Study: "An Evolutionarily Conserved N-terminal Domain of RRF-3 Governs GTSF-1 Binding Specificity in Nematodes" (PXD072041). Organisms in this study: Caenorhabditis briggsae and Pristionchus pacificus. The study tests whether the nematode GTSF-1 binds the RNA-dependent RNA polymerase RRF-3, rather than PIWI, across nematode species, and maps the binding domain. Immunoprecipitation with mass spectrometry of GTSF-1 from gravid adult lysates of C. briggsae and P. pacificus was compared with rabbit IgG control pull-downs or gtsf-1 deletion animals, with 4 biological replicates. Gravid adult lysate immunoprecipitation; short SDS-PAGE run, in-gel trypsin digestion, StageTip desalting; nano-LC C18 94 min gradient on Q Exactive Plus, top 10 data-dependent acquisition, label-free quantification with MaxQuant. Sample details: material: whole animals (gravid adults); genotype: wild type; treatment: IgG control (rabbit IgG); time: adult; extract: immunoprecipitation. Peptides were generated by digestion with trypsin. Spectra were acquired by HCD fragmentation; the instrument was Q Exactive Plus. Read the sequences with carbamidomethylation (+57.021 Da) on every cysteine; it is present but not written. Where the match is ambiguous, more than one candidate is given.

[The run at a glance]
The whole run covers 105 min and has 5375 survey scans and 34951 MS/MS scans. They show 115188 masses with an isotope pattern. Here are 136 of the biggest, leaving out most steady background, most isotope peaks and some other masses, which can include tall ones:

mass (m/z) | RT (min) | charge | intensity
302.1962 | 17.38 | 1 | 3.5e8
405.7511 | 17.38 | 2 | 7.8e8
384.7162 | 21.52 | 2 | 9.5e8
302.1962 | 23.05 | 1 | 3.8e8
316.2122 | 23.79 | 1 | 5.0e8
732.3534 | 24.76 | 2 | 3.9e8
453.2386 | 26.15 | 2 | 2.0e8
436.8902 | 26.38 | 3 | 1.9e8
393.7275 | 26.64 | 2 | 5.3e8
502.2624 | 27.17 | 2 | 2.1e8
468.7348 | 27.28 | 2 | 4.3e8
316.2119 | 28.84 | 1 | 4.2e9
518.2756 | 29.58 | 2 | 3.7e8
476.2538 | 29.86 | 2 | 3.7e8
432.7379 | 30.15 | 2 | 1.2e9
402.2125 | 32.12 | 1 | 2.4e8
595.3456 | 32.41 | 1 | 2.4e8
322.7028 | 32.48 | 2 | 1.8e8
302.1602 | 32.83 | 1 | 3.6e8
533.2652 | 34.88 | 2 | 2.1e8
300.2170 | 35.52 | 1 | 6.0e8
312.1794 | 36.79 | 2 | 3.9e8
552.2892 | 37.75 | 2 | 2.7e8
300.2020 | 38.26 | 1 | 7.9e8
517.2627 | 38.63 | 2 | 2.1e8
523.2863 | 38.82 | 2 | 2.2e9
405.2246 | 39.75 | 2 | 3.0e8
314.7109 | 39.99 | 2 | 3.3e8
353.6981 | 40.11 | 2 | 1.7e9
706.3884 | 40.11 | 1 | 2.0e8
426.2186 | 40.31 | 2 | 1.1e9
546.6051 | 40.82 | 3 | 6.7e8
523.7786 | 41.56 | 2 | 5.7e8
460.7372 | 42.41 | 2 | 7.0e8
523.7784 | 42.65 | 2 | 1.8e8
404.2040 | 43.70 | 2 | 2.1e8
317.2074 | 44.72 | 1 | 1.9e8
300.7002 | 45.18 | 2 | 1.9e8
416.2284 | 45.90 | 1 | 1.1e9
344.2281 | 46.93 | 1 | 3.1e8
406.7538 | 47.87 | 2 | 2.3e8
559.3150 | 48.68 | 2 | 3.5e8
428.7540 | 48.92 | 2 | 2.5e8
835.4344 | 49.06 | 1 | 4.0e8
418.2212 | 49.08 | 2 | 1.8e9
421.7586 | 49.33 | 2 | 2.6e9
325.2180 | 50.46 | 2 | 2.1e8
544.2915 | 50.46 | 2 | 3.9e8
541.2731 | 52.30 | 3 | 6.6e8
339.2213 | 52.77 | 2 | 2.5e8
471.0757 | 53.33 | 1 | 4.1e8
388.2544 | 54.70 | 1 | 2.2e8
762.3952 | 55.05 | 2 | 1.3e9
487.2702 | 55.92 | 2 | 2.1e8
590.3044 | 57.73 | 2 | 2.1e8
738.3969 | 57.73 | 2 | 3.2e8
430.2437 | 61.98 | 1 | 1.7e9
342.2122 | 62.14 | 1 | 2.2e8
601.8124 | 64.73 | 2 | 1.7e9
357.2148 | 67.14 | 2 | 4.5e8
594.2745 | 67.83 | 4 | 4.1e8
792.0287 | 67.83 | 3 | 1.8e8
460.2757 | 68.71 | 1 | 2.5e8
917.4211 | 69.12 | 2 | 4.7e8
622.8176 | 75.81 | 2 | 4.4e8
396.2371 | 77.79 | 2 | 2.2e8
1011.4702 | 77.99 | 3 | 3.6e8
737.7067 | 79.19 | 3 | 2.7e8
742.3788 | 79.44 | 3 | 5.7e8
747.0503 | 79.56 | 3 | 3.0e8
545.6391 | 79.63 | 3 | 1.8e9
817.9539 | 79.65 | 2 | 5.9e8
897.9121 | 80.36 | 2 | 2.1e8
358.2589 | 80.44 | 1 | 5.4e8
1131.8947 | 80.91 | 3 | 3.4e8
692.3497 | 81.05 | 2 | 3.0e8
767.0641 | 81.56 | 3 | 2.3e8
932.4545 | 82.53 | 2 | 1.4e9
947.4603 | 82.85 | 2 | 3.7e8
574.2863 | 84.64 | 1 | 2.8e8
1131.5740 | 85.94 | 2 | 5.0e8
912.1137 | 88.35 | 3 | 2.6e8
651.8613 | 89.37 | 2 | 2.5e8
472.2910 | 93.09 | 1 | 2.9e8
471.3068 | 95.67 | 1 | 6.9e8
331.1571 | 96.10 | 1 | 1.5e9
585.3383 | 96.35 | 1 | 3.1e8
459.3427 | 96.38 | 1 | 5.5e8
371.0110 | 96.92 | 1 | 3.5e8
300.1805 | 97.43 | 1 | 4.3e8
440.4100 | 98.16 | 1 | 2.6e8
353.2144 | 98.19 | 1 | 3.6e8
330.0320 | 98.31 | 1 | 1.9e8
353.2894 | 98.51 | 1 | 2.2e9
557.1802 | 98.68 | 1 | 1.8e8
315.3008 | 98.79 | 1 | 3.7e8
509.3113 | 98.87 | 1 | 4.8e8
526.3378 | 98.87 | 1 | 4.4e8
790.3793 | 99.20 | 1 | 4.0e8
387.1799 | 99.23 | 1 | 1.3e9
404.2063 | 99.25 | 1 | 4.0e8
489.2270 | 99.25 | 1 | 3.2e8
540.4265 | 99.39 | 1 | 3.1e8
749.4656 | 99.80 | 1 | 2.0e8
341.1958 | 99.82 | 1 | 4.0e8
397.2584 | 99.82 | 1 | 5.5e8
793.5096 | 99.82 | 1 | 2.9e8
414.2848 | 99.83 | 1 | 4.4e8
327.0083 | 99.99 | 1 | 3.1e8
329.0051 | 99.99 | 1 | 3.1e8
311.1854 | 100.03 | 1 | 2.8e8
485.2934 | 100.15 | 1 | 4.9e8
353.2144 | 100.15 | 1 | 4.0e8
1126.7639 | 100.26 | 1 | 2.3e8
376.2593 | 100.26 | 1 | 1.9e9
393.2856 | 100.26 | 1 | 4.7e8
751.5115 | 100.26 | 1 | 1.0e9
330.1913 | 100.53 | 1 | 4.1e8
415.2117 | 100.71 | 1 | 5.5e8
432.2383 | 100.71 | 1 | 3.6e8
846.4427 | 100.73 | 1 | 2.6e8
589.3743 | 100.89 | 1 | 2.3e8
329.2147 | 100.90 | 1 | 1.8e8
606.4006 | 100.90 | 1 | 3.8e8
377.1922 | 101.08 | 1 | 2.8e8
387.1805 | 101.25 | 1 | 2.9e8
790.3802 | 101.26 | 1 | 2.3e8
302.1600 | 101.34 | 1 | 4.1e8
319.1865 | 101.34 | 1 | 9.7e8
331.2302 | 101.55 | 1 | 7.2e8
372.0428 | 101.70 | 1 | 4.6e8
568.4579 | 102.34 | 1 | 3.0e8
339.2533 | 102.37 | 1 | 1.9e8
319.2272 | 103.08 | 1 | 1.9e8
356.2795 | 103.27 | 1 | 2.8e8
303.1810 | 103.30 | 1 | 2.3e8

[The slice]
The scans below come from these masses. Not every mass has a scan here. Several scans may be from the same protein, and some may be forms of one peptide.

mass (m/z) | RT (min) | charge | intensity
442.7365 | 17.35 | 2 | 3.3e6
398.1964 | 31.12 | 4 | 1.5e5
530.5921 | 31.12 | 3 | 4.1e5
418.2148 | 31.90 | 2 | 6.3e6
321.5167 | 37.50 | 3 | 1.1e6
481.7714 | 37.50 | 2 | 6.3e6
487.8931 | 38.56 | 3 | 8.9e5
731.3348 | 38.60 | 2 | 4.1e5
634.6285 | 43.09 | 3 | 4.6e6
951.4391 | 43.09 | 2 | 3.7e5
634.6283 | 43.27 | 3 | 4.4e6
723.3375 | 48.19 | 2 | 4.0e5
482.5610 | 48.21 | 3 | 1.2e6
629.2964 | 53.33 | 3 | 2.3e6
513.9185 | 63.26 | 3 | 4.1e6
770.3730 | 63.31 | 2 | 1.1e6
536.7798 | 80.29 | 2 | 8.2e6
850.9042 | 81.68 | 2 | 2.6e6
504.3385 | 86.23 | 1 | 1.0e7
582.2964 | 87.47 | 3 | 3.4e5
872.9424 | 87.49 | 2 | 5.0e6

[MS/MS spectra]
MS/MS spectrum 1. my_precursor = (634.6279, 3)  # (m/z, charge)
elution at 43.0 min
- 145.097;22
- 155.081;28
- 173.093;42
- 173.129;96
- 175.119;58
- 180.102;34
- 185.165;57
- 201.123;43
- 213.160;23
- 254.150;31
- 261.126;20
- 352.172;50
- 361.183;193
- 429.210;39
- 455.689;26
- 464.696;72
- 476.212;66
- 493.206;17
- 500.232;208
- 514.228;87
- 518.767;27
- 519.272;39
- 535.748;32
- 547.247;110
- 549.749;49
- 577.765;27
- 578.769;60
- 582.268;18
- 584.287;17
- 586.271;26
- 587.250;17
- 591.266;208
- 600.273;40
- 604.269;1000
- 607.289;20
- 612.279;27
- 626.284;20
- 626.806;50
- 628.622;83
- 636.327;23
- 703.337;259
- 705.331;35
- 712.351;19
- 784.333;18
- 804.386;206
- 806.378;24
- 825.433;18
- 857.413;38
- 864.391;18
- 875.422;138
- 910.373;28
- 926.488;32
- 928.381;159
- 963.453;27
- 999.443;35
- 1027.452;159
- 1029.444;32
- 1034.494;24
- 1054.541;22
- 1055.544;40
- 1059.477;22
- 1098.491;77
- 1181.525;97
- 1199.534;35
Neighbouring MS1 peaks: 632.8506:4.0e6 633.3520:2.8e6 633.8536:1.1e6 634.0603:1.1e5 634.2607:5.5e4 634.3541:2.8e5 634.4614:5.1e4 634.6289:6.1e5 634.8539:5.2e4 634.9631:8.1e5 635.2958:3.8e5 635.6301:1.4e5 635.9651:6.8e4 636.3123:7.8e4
Assignments: 175.12 y1; 361.18 y3; 476.21 y4; 547.25 y5; 604.27 y6; 703.34 y7; 352.17 y7^2+; 804.39 y8; 875.42 y9; 261.13 b2; 612.28 b5; 784.33 b7; 928.38 b9; 464.70 b9^2+; 1027.45 b10; 514.23 b10^2+; 1098.49 b11; 549.75 b11^2+; 1199.53 b12; 600.27 b12^2+; 864.39 b18^2+; 857.41 y9-H2O; 429.21 y9-H2O^2+; 705.33 y15-H2O^2+; 910.37 b9-H2O; 455.69 b9-H2O^2+; 963.45 b10-CH4SO; 1034.49 b11-CH4SO; 1181.53 b12-H2O; 591.27 b12-H2O^2+; 584.29 a5; 628.62 precursor-H2O^3+; 145.10 int(AT-CO); 155.08 int(AT-H2O); 173.09 int(AT); 173.13 int(TV-CO); 201.12 int(TV)
Assignment: LM(+15.99)DVHGDSGVATVGADGER, confident, 99%

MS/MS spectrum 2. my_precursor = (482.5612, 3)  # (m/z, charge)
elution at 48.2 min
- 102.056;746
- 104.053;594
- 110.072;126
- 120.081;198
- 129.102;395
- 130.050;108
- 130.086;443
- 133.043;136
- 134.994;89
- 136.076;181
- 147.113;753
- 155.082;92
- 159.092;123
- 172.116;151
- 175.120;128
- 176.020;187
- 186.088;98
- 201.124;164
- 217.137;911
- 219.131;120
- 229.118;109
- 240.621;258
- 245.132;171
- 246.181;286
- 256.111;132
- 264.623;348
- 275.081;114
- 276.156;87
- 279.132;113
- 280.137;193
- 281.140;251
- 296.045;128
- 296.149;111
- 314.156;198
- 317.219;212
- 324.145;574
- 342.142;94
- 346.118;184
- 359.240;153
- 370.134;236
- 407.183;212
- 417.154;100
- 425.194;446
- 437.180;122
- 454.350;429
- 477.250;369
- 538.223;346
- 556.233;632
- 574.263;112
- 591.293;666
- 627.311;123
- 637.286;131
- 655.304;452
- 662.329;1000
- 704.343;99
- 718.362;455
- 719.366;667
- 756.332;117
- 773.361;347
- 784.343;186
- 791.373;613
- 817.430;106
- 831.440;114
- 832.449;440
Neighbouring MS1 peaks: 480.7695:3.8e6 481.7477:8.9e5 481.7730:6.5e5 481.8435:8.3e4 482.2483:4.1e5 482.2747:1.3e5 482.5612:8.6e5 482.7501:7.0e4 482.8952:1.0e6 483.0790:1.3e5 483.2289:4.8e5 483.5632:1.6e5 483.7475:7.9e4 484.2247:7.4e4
Assignments: 147.11 y1; 246.18 y2; 317.22 y3; 477.25 y4; 591.29 y5; 296.15 y5^2+; 662.33 y6; 791.37 y7; 324.15 b2; 425.19 b3; 556.23 b4; 655.30 b5; 784.34 b6; 129.10 y1-H2O; 130.09 y1-NH3; 574.26 y5-NH3; 773.36 y7-H2O; 407.18 b3-H2O; 538.22 b4-H2O; 637.29 b5-H2O; 627.31 a5; 186.09 int(AN); 201.12 int(VE-CO); 229.12 int(VE); 275.08 int(NC); 346.12 int(ANC); 417.15 int(ANCA); 102.06 immonium E; 104.05 immonium M; 110.07 immonium H; 133.04 immonium C(cam); 159.09 immonium W
Assignment: WHTMVEANCAVK, confident, 98%

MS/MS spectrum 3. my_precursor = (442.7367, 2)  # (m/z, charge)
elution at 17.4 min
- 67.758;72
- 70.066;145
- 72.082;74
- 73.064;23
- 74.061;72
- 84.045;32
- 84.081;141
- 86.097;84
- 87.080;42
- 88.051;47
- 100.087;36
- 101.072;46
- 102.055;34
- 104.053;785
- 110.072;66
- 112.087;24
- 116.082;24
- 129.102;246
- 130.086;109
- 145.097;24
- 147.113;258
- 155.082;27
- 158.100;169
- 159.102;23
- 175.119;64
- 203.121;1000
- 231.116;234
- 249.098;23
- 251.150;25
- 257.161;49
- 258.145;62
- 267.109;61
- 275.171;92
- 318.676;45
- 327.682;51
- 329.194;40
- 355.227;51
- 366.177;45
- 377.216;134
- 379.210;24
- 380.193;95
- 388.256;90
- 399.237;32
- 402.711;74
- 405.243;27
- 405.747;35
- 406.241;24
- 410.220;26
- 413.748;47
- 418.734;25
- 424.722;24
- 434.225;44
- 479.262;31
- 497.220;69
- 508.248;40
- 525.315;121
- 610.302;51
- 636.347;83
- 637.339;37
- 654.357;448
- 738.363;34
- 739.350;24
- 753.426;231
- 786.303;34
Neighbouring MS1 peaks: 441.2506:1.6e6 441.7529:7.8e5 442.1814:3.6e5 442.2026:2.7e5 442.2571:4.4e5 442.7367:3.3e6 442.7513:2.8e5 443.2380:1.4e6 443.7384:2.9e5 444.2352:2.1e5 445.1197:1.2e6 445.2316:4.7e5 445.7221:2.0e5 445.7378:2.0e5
Assignments: 147.11 y1; 275.17 y2; 388.26 y3; 525.32 y4; 654.36 y5; 327.68 y5^2+; 753.43 y6; 377.22 y6^2+; 231.12 b2; 497.22 b4; 610.30 b5; 738.36 b6; 129.10 y1-H2O; 130.09 y1-NH3; 257.16 y2-H2O; 258.15 y2-NH3; 636.35 y5-H2O; 318.68 y5-H2O^2+; 203.12 a2; 434.23 precursor-NH3^2+; 249.10 int(EH-H2O); 251.15 int(HI); 267.11 int(EH); 366.18 int(VEH); 379.21 int(HIQ); 380.19 int(EHI); 479.26 int(VEHI); 508.25 int(EHIQ); 72.08 immonium V; 84.05 immonium E-H2O; 84.08 immonium K-NH3; 86.10 immonium L/I; 101.07 immonium Q; 102.06 immonium E; 104.05 immonium M; 110.07 immonium H
Assignment: MVEHIQK, confident, 99%

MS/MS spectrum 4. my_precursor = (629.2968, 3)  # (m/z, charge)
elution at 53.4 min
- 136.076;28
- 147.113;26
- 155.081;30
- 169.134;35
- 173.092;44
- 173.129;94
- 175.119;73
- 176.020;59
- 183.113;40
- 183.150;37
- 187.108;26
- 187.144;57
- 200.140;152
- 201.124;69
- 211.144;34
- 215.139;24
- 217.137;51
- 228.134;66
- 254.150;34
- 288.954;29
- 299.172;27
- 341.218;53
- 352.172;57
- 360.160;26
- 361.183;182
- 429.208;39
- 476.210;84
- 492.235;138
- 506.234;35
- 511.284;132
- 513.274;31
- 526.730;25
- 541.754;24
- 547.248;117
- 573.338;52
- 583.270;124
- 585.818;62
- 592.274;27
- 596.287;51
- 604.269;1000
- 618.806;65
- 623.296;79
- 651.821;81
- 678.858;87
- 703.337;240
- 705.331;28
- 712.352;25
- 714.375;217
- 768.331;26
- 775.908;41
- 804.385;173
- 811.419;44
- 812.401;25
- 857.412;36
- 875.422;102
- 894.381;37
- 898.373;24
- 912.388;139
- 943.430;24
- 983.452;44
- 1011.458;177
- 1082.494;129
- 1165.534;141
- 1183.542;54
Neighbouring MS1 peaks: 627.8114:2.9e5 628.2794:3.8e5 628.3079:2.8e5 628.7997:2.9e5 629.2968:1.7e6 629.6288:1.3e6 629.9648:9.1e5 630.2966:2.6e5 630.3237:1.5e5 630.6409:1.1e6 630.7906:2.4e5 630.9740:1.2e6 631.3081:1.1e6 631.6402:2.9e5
Relative to scan 1, this peptide measures about 15.99 Da lighter. Recurring here: that scan's y3, y4, y5, y6, y7, y7^2+, y8 and y9. Moved by the same mass, divided by the ion's charge: that scan's b5 to 596.29, b7 to 768.33, b9 to 912.39, b10 to 1011.46, b10^2+ to 506.23.
Assignments: 175.12 y1; 361.18 y3; 476.21 y4; 547.25 y5; 604.27 y6; 703.34 y7; 352.17 y7^2+; 804.39 y8; 875.42 y9; 360.16 b3; 596.29 b5; 768.33 b7; 912.39 b9; 1011.46 b10; 506.23 b10^2+; 1082.49 b11; 541.75 b11^2+; 1183.54 b12; 592.27 b12^2+; 857.41 y9-H2O; 429.21 y9-H2O^2+; 705.33 y15-H2O^2+; 894.38 b9-H2O; 1165.53 b12-H2O; 583.27 b12-H2O^2+; 217.14 a2; 623.30 precursor-H2O^3+; 155.08 int(AT-H2O); 173.09 int(AT); 173.13 int(TV-CO); 183.11 int(TV-H2O); 201.12 int(TV); 228.13 int(GVA)
Assignment: LMDVHGDSGVATVGADGER, confident, 99%

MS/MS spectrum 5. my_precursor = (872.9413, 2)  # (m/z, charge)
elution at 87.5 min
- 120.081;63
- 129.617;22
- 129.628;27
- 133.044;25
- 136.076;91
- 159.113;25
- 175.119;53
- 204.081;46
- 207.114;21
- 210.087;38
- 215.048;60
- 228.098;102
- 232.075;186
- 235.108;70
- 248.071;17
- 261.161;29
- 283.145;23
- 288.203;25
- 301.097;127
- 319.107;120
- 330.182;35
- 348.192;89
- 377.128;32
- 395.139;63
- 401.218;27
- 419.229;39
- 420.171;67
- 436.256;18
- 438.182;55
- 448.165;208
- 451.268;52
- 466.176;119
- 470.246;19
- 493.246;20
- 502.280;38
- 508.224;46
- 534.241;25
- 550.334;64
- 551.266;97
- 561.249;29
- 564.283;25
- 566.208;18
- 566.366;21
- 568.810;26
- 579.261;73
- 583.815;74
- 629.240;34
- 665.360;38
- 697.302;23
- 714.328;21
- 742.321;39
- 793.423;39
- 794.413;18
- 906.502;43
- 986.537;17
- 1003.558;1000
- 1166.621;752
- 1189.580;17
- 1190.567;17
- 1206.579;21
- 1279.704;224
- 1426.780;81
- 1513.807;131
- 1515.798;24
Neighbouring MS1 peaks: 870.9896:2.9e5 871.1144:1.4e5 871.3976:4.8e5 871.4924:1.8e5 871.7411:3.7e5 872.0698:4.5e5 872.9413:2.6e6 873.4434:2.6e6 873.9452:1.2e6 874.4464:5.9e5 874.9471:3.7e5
Assignments: 175.12 y1; 288.20 y2; 451.27 y3; 550.33 y4; 665.36 y5; 793.42 y6; 906.50 y7; 1003.56 y8; 502.28 y8^2+; 1166.62 y9; 583.82 y9^2+; 1279.70 y10; 1426.78 y11; 1513.81 y12; 232.08 b2; 319.11 b3; 466.18 b4; 579.26 b5; 742.32 b6; 986.54 y8-NH3; 301.10 b3-H2O; 448.17 b4-H2O; 561.25 b5-H2O; 204.08 a2; 438.18 a4; 551.27 a5; 714.33 a6; 207.11 int(SF-CO); 235.11 int(SF); 248.07 int(CS); 261.16 int(FI); 330.18 int(SFI-H2O); 348.19 int(SFI); 377.13 int(CSF-H2O); 395.14 int(CSF); 508.22 int(CSFI); 120.08 immonium F; 133.04 immonium C(cam); 136.08 immonium Y
Assignment: ACSFIYPLQDVYIR, confident, 99%

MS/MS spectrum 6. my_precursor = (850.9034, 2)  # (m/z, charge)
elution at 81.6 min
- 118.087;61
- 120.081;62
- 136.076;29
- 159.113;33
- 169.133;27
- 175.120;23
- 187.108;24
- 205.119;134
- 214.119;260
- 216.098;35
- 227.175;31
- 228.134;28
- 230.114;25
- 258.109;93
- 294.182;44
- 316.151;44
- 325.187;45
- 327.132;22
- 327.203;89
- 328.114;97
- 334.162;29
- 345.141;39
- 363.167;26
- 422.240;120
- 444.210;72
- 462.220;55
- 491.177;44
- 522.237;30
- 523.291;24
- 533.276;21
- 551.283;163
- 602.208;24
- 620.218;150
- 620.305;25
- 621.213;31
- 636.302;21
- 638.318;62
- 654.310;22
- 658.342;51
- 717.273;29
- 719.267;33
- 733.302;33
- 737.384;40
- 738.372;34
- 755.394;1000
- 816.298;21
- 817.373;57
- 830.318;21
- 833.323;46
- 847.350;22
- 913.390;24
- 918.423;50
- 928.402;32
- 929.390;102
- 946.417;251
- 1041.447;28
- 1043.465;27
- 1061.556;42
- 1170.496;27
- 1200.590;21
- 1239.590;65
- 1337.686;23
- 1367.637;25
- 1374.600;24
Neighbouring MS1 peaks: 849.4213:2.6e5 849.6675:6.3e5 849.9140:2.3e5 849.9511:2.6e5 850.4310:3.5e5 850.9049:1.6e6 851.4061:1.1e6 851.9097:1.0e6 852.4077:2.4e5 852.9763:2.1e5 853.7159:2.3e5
Assignments: 118.09 y1; 205.12 y2; 334.16 y3; 462.22 y4; 658.34 y6; 755.39 y7; 1374.60 y12; 214.12 b2; 327.20 b3; 654.31 b6; 817.37 b7; 946.42 b8; 1043.47 b9; 1239.59 b11; 1367.64 b12; 187.11 y2-H2O; 316.15 y3-H2O; 444.21 y4-H2O; 737.38 y7-H2O; 738.37 y7-NH3; 636.30 b6-H2O; 928.40 b8-H2O; 929.39 b8-NH3; 918.42 a8; 228.13 int(NL); 230.11 int(QE-CO); 258.11 int(QE); 294.18 int(PPV); 325.19 int(NLP); 327.13 int(QES-H2O); 328.11 int(PDD); 345.14 int(QES); 422.24 int(PPVQ); 491.18 int(PDDY); 551.28 int(PPVQE); 620.22 int(PDDYE); 638.32 int(PPVQES); 717.27 int(PDDYEP); 136.08 immonium Y
Assignment: VNLPDDYEPPVQESV, confident, 99%

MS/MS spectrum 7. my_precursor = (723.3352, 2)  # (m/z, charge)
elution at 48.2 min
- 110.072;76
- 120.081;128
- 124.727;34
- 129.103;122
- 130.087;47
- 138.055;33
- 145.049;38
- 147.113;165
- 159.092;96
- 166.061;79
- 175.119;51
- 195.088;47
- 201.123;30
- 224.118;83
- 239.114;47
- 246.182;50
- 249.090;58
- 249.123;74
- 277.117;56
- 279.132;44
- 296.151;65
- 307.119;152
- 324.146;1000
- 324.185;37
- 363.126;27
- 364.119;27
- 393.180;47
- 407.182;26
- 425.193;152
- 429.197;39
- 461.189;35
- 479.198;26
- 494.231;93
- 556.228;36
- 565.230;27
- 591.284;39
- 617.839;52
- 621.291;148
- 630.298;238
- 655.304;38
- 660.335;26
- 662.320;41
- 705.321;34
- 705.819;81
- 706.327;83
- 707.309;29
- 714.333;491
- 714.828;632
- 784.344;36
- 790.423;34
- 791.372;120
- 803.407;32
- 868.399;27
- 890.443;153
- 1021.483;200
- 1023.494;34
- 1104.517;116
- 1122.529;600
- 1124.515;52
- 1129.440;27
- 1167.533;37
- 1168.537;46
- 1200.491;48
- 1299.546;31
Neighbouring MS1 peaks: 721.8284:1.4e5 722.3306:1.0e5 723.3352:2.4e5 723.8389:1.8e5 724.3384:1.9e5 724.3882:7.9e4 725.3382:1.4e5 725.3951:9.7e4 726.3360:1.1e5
Same neutral mass as scan 2, in a different charge state and at about the same time. The peaks in common include that scan's b2, b3, b4, b5, b6, y1, y2 and y7.
Assignments: 147.11 y1; 246.18 y2; 791.37 y7; 890.44 y8; 1021.48 y9; 1122.53 y10; 630.30 y11^2+; 324.15 b2; 425.19 b3; 556.23 b4; 655.30 b5; 784.34 b6; 565.23 b9^2+; 1200.49 b10; 129.10 y1-H2O; 130.09 y1-NH3; 1104.52 y10-H2O; 621.29 y11-H2O^2+; 407.18 b3-H2O; 296.15 a2; 714.33 precursor-H2O^2+; 714.83 precursor-NH3^2+; 239.11 int(HT); 110.07 immonium H; 159.09 immonium W
Assignment: WHTMVEANCAVK, confident, 99%

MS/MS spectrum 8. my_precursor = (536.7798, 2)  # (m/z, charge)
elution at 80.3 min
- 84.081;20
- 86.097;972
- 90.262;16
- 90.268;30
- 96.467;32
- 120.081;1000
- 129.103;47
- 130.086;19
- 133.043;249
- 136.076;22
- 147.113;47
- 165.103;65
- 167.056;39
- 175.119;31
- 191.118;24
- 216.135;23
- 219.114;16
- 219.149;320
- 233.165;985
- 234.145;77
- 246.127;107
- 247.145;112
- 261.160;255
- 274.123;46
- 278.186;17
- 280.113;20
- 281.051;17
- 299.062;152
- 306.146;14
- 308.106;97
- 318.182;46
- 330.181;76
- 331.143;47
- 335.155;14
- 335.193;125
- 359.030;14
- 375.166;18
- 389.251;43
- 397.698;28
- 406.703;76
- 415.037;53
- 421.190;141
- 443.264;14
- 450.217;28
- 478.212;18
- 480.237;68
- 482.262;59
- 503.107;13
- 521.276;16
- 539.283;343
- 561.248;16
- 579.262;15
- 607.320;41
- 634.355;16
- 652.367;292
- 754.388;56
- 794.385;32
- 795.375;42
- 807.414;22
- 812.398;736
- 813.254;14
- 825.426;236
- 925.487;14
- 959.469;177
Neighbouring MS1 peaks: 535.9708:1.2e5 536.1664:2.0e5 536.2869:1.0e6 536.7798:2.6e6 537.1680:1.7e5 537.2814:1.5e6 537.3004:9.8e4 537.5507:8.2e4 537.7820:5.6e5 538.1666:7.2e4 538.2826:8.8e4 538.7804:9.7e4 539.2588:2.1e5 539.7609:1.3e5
Assignments: 147.11 y1; 234.15 y2; 335.19 y3; 482.26 y4; 539.28 y5; 652.37 y6; 812.40 y7; 406.70 y7^2+; 959.47 y8; 480.24 y8^2+; 261.16 b2; 421.19 b3; 129.10 y1-H2O; 130.09 y1-NH3; 216.14 y2-H2O; 521.28 y5-H2O; 634.36 y6-H2O; 794.39 y7-H2O; 795.38 y7-NH3; 397.70 y7-H2O^2+; 233.17 a2; 246.13 int(CI-CO); 274.12 int(CI); 280.11 int(FC-CO); 306.15 int(GFT); 308.11 int(FC); 318.18 int(IGF); 331.14 int(CIG); 478.21 int(FCIG); 84.08 immonium K-NH3; 86.10 immonium L/I; 120.08 immonium F; 133.04 immonium C(cam)
Assignment: LFCIGFTSK, confident, 99%

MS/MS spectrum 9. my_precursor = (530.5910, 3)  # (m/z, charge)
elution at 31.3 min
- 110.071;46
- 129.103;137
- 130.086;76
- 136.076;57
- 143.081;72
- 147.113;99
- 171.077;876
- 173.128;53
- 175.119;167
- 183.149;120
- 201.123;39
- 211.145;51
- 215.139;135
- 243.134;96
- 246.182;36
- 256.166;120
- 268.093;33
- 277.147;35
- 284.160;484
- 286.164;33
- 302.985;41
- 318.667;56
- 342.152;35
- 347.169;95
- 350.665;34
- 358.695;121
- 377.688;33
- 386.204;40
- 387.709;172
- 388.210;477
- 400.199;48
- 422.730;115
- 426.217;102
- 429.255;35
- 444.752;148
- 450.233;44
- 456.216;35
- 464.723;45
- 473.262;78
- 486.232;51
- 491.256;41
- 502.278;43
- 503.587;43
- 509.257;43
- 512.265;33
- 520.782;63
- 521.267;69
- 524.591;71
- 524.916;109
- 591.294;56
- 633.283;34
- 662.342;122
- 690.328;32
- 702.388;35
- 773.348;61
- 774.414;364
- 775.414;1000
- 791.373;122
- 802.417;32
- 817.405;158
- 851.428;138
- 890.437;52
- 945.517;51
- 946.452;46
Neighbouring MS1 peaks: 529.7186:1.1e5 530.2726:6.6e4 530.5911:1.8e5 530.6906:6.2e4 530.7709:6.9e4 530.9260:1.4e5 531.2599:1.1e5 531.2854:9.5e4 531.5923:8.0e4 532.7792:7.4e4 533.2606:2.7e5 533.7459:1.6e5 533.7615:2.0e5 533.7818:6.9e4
Relative to scan 2, the neutral mass is about 144.09 Da heavier. The peaks in common include that scan's y1, y2, y5, y6 and y7.
Assignments: 147.11 y1; 246.18 y2; 591.29 y5; 662.34 y6; 791.37 y7; 890.44 y8; 277.15 b4^2+; 350.67 b5^2+; 400.20 b6^2+; 464.72 b7^2+; 129.10 y1-H2O; 130.09 y1-NH3; 773.35 y7-H2O; 342.15 b5-NH3^2+; 456.22 b7-NH3^2+; 509.26 precursor-CH4SO^3+; 524.59 precursor-H2O^3+; 524.92 precursor-NH3^3+; 110.07 immonium H
Assignment: KWHTM(+15.99)VEANCAVK, fairly confident, 90%

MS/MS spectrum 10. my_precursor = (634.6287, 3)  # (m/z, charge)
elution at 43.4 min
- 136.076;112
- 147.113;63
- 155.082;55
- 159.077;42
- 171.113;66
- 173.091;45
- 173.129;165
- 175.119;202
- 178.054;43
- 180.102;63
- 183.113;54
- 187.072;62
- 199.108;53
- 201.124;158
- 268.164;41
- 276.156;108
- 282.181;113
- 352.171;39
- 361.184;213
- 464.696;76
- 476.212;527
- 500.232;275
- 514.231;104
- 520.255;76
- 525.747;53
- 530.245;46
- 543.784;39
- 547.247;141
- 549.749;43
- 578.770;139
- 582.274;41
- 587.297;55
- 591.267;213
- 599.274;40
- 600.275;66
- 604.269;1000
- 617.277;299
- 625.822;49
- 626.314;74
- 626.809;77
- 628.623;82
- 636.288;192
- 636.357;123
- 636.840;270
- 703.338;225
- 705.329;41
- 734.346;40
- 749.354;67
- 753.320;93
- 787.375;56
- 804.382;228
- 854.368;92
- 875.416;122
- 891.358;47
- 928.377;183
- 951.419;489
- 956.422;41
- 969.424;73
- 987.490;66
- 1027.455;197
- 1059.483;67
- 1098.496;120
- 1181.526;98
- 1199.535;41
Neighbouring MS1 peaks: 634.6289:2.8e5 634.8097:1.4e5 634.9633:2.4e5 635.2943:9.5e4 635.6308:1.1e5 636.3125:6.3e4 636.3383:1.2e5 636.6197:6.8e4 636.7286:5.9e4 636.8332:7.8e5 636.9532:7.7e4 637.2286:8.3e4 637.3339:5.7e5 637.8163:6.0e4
Same precursor as scan 1 and at about the same time. Recurring here: that scan's y3, y4, y5, y6, y7, y7^2+, y8 and y9.
Assignments: 175.12 y1; 361.18 y3; 476.21 y4; 547.25 y5; 604.27 y6; 703.34 y7; 352.17 y7^2+; 804.38 y8; 875.42 y9; 928.38 b9; 464.70 b9^2+; 1027.46 b10; 514.23 b10^2+; 1098.50 b11; 549.75 b11^2+; 1199.54 b12; 600.28 b12^2+; 705.33 y15-H2O^2+; 1181.53 b12-H2O; 591.27 b12-H2O^2+; 628.62 precursor-H2O^3+; 155.08 int(AT-H2O); 159.08 int(AD-CO); 171.11 int(VA); 173.09 int(AT); 173.13 int(TV-CO); 183.11 int(TV-H2O); 187.07 int(AD); 201.12 int(TV)
Assignment: LM(+15.99)DVHGDSGVATVGADGER, confident, 99%

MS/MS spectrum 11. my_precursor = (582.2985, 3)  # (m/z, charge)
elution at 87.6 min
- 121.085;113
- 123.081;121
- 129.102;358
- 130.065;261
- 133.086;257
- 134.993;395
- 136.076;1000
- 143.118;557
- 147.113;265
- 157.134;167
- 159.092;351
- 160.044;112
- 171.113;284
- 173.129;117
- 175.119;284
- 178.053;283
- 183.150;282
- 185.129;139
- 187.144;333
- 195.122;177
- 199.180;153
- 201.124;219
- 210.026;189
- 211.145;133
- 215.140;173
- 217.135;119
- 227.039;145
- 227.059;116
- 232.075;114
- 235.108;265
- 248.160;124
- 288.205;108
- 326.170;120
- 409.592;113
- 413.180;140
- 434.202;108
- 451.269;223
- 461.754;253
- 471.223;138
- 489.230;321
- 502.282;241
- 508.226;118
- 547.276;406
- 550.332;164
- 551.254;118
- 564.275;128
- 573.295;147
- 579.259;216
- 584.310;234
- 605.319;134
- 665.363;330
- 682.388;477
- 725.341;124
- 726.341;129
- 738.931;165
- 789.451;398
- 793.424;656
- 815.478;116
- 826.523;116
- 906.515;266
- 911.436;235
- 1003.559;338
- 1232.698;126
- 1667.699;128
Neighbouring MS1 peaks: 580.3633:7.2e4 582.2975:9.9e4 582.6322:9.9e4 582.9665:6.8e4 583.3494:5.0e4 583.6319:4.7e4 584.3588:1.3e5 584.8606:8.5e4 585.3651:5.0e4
Same neutral mass as scan 5, in a different charge state and at about the same time. Recurring here: scan 5's y2, y3, y4, y5, y6, y7, y8 and y8^2+.
Assignments: 175.12 y1; 288.21 y2; 451.27 y3; 550.33 y4; 665.36 y5; 793.42 y6; 906.52 y7; 1003.56 y8; 502.28 y8^2+; 232.08 b2; 579.26 b5; 508.23 int(CSFI); 136.08 immonium Y
Assignment: ACSFIYPLQDVYIR, confident, 99%

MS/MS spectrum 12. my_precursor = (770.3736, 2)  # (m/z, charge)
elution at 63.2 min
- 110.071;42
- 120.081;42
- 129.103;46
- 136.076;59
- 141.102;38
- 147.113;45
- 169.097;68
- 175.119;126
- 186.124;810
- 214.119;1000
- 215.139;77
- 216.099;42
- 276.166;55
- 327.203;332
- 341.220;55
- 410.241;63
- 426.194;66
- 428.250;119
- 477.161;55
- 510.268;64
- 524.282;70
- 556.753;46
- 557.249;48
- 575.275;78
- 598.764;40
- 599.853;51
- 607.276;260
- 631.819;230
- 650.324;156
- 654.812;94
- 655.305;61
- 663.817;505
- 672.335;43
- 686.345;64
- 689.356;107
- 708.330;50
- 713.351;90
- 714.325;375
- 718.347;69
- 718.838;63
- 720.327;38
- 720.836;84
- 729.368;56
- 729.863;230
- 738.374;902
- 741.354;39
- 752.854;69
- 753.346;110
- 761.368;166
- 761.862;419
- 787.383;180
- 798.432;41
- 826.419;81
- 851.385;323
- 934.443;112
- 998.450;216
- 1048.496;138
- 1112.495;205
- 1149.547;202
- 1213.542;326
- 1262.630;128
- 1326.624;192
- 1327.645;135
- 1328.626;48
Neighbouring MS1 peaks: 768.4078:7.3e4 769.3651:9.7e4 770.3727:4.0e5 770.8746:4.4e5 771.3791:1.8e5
Assignments: 175.12 y1; 276.17 y2; 510.27 y4; 714.33 y6; 851.39 y7; 426.19 y7^2+; 998.45 y8; 1112.50 y9; 556.75 y9^2+; 1213.54 y10; 607.28 y10^2+; 1326.62 y11; 663.82 y11^2+; 713.35 y12^2+; 214.12 b2; 327.20 b3; 428.25 b4; 689.36 b6; 826.42 b7; 650.32 y6-CH4SO; 787.38 y7-CH4SO; 1048.50 y9-CH4SO; 1149.55 y10-CH4SO; 575.28 y10-CH4SO^2+; 598.76 y10-NH3^2+; 1262.63 y11-CH4SO; 631.82 y11-CH4SO^2+; 654.81 y11-H2O^2+; 655.31 y11-NH3^2+; 410.24 b4-H2O; 524.28 b5-H2O; 672.34 b6-NH3; 186.12 a2; 738.37 precursor-CH4SO^2+; 761.37 precursor-H2O^2+; 761.86 precursor-NH3^2+; 215.14 int(LT); 216.10 int(TN); 110.07 immonium H; 120.08 immonium F
Assignment: NVLTNFHGM(+15.99)SFTR, confident, 99%

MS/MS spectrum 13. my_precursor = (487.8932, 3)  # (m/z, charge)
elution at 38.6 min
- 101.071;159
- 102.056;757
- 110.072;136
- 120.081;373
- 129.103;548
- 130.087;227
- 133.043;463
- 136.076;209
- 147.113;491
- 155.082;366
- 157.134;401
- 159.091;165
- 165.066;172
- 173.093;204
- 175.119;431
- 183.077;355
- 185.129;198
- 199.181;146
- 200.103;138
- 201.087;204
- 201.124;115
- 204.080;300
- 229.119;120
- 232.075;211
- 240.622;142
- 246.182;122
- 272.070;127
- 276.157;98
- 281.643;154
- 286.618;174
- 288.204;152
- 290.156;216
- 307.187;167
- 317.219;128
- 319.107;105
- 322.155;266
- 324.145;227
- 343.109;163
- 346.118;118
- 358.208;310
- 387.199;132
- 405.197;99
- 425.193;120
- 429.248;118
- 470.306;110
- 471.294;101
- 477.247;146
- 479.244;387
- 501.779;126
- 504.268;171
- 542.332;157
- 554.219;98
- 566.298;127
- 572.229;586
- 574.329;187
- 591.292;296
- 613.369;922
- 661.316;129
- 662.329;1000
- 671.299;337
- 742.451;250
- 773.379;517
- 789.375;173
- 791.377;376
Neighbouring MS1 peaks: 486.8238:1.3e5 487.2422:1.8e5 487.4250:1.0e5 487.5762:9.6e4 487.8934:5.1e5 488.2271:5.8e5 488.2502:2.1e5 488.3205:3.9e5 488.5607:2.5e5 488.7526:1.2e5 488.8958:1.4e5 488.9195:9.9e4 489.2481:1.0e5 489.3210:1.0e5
Compared with scan 2, the neutral mass is about 16.00 Da heavier. The peaks in common include that scan's b3, y1, y2, y3, y4, y5, y6 and y7. Shifted by that mass: that scan's b4 to 572.23, b5 to 671.30.
Assignments: 147.11 y1; 246.18 y2; 317.22 y3; 477.25 y4; 591.29 y5; 662.33 y6; 791.38 y7; 324.15 b2; 425.19 b3; 572.23 b4; 286.62 b4^2+; 671.30 b5; 129.10 y1-H2O; 130.09 y1-NH3; 554.22 b4-H2O; 346.12 int(ANC); 102.06 immonium E; 110.07 immonium H; 133.04 immonium C(cam); 159.09 immonium W
Assignment: WHTM(+15.99)VEANCAVK, confident, 99%

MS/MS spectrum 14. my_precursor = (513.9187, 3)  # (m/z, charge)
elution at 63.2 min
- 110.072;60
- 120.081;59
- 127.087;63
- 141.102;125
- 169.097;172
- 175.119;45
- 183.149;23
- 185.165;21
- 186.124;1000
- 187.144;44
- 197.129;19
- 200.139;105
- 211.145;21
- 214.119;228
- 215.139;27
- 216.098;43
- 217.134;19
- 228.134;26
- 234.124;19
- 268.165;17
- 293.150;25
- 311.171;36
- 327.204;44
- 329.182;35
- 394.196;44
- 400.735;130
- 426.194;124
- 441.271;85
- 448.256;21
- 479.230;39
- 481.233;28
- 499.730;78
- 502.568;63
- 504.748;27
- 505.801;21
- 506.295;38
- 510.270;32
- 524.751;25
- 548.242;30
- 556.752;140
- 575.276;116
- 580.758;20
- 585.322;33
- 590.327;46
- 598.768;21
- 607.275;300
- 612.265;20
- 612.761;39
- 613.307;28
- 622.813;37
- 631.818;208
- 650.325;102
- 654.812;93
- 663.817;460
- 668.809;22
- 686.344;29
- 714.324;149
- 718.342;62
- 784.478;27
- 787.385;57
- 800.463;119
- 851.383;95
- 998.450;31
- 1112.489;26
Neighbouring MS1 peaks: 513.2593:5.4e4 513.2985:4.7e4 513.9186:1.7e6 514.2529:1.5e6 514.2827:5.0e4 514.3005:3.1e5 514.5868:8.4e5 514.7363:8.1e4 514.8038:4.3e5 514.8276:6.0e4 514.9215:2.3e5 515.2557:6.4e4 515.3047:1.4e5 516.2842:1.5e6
The same neutral mass as scan 12, in a different charge state and at about the same time. Recurring here: that scan's y6, y7, y7^2+, y8, y9, y9^2+, y10^2+ and y11^2+.
Assignments: 175.12 y1; 510.27 y4; 714.32 y6; 851.38 y7; 426.19 y7^2+; 998.45 y8; 499.73 y8^2+; 1112.49 y9; 556.75 y9^2+; 607.28 y10^2+; 663.82 y11^2+; 214.12 b2; 327.20 b3; 650.33 y6-CH4SO; 787.39 y7-CH4SO; 394.20 y7-CH4SO^2+; 524.75 y9-CH4SO^2+; 548.24 y9-NH3^2+; 575.28 y10-CH4SO^2+; 598.77 y10-NH3^2+; 631.82 y11-CH4SO^2+; 654.81 y11-H2O^2+; 186.12 a2; 187.14 int(LT-CO); 197.13 int(LT-H2O); 215.14 int(LT); 216.10 int(TN); 311.17 int(LTN-H2O); 329.18 int(LTN); 110.07 immonium H; 120.08 immonium F
Assignment: NVLTNFHGM(+15.99)SFTR, confident, 99%

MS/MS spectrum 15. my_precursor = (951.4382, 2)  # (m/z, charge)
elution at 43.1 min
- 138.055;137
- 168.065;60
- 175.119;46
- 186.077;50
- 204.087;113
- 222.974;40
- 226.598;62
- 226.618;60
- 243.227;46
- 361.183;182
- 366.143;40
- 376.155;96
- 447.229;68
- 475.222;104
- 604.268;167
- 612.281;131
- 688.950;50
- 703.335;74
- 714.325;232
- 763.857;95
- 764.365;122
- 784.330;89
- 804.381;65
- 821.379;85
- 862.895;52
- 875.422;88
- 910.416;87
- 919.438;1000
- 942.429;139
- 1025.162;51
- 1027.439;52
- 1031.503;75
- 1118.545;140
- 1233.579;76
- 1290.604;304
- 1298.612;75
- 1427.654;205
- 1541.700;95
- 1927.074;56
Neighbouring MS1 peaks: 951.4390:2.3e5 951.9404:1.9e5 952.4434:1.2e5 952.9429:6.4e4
Same neutral mass as scan 1, at another charge and at about the same time. Recurring here: scan 1's b7, b10, y1, y3, y6, y7, y8 and y9.
Assignments: 175.12 y1; 361.18 y3; 604.27 y6; 703.34 y7; 804.38 y8; 875.42 y9; 1031.50 y11; 1118.55 y12; 1233.58 y13; 1290.60 y14; 1427.65 y15; 714.33 y15^2+; 763.86 y16^2+; 821.38 y17^2+; 376.16 b3; 475.22 b4; 612.28 b5; 784.33 b7; 1027.44 b10; 1298.61 b13; 1541.70 b16; 447.23 a4; 919.44 precursor-CH4SO^2+; 942.43 precursor-H2O^2+; 764.37 y16^2+ 13C
Assignment: LM(+15.99)DVHGDSGVATVGADGER, confident, 99%

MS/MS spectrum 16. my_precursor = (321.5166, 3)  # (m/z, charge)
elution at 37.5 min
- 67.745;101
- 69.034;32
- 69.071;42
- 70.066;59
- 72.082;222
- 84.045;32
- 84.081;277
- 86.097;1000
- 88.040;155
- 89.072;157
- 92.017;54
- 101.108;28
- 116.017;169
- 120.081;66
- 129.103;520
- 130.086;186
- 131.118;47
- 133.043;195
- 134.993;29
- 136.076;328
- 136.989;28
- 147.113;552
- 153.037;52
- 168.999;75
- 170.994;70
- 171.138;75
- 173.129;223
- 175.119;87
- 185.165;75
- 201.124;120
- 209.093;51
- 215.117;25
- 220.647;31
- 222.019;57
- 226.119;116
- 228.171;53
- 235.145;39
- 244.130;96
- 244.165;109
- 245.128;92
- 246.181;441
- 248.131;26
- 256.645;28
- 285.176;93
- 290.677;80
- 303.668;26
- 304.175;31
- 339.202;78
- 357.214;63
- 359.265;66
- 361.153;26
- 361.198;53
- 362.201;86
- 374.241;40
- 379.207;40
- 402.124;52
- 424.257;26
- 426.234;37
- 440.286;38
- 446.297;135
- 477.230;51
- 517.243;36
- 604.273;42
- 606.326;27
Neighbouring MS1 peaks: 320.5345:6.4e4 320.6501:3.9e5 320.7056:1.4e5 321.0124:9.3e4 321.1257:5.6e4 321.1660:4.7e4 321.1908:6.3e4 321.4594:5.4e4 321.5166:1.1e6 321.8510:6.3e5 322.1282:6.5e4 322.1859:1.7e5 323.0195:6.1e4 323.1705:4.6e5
Assignments: 147.11 y1; 246.18 y2; 359.27 y3; 446.30 y4; 606.33 y5; 303.67 y5^2+; 424.26 y7^2+; 244.13 b2; 357.21 b3; 517.24 b4; 604.27 b5; 129.10 y1-H2O; 130.09 y1-NH3; 228.17 y2-H2O; 226.12 b2-H2O; 339.20 b3-H2O; 88.04 a1; 173.13 int(SI-CO); 201.12 int(SI); 361.15 int(LCS); 72.08 immonium V; 84.08 immonium K-NH3; 86.10 immonium L/I; 101.11 immonium K; 133.04 immonium C(cam)
Assignment: DKLCSIVK, confident, 99%

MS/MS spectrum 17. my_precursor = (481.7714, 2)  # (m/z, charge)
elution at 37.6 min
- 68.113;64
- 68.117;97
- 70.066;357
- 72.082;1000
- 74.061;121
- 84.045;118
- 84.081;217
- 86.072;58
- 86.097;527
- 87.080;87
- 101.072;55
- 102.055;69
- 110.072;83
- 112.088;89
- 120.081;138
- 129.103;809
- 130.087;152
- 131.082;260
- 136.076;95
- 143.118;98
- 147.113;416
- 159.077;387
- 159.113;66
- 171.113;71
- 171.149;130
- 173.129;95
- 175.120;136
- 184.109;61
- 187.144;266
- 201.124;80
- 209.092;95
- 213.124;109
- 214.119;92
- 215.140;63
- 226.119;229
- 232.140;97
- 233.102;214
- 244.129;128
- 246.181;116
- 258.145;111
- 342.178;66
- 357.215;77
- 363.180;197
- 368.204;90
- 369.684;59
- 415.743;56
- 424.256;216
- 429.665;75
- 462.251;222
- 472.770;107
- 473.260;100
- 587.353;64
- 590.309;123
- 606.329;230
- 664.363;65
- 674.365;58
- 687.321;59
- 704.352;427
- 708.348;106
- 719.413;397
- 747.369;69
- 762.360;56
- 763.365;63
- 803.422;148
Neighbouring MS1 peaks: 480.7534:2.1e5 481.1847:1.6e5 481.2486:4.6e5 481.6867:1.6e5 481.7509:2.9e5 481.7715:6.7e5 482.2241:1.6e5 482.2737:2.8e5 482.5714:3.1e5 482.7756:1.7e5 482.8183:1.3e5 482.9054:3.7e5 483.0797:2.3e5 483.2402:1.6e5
The same neutral mass as scan 16, at another charge and at about the same time. Shared peaks include that scan's b2, b3, y1, y2, y5 and y7^2+.
Assignments: 147.11 y1; 246.18 y2; 606.33 y5; 719.41 y6; 424.26 y7^2+; 244.13 b2; 357.22 b3; 129.10 y1-H2O; 130.09 y1-NH3; 215.14 y4-NH3^2+; 415.74 y7-NH3^2+; 226.12 b2-H2O; 472.77 precursor-H2O^2+; 473.26 precursor-NH3^2+; 72.08 immonium V; 84.08 immonium K-NH3; 86.10 immonium L/I
Assignment: DKLCSIVK, fairly confident, 95%

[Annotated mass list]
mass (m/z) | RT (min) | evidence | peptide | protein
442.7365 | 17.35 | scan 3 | MVEHIQK | Small ribosomal subunit protein eS1 (A0A454XKL7)
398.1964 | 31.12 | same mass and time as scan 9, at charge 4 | KWHTM(+15.99)VEANCAVK | Small ribosomal subunit protein eS1 (A0A454XKL7)
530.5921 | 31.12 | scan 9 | KWHTM(+15.99)VEANCAVK | Small ribosomal subunit protein eS1 (A0A454XKL7)
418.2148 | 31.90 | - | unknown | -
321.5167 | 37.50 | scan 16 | DKLCSIVK | Small ribosomal subunit protein eS1 (A0A454XKL7)
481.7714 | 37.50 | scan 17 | DKLCSIVK | Small ribosomal subunit protein eS1 (A0A454XKL7)
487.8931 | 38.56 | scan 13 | WHTM(+15.99)VEANCAVK | Small ribosomal subunit protein eS1 (A0A454XKL7)
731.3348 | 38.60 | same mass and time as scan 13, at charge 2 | WHTM(+15.99)VEANCAVK | Small ribosomal subunit protein eS1 (A0A454XKL7)
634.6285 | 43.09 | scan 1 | LM(+15.99)DVHGDSGVATVGADGER | Small ribosomal subunit protein eS1 (A0A454XKL7)
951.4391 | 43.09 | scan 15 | LM(+15.99)DVHGDSGVATVGADGER | Small ribosomal subunit protein eS1 (A0A454XKL7)
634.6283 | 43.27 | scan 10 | LM(+15.99)DVHGDSGVATVGADGER | Small ribosomal subunit protein eS1 (A0A454XKL7)
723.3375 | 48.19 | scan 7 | WHTMVEANCAVK | Small ribosomal subunit protein eS1 (A0A454XKL7)
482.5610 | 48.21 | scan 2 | WHTMVEANCAVK | Small ribosomal subunit protein eS1 (A0A454XKL7)
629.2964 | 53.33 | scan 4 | LMDVHGDSGVATVGADGER | Small ribosomal subunit protein eS1 (A0A454XKL7)
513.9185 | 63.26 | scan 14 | NVLTNFHGM(+15.99)SFTR | Small ribosomal subunit protein eS1 (A0A454XKL7)
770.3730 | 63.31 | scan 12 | NVLTNFHGM(+15.99)SFTR | Small ribosomal subunit protein eS1 (A0A454XKL7)
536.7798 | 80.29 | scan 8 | LFCIGFTSK | Small ribosomal subunit protein eS1 (A0A454XKL7)
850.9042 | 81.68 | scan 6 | VNLPDDYEPPVQESV | Small ribosomal subunit protein eS1 (A0A454XKL7)
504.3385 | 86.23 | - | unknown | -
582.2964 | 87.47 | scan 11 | ACSFIYPLQDVYIR | Small ribosomal subunit protein eS1 (A0A454XKL7)
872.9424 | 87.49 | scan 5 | ACSFIYPLQDVYIR | Small ribosomal subunit protein eS1 (A0A454XKL7)

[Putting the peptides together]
- Scans 1, 2, 3, 4, 5, 6, 7, 8, 9, 10, 11, 12, 13, 14, 15, 16 and 17: 9 peptides of Small ribosomal subunit protein eS1 (WBGene00108450, A0A454XKL7, Pristionchus pacificus). These scans cover residues 92-125, 134-142, 165-171, 197-210 and 225-258 of its 258 residues.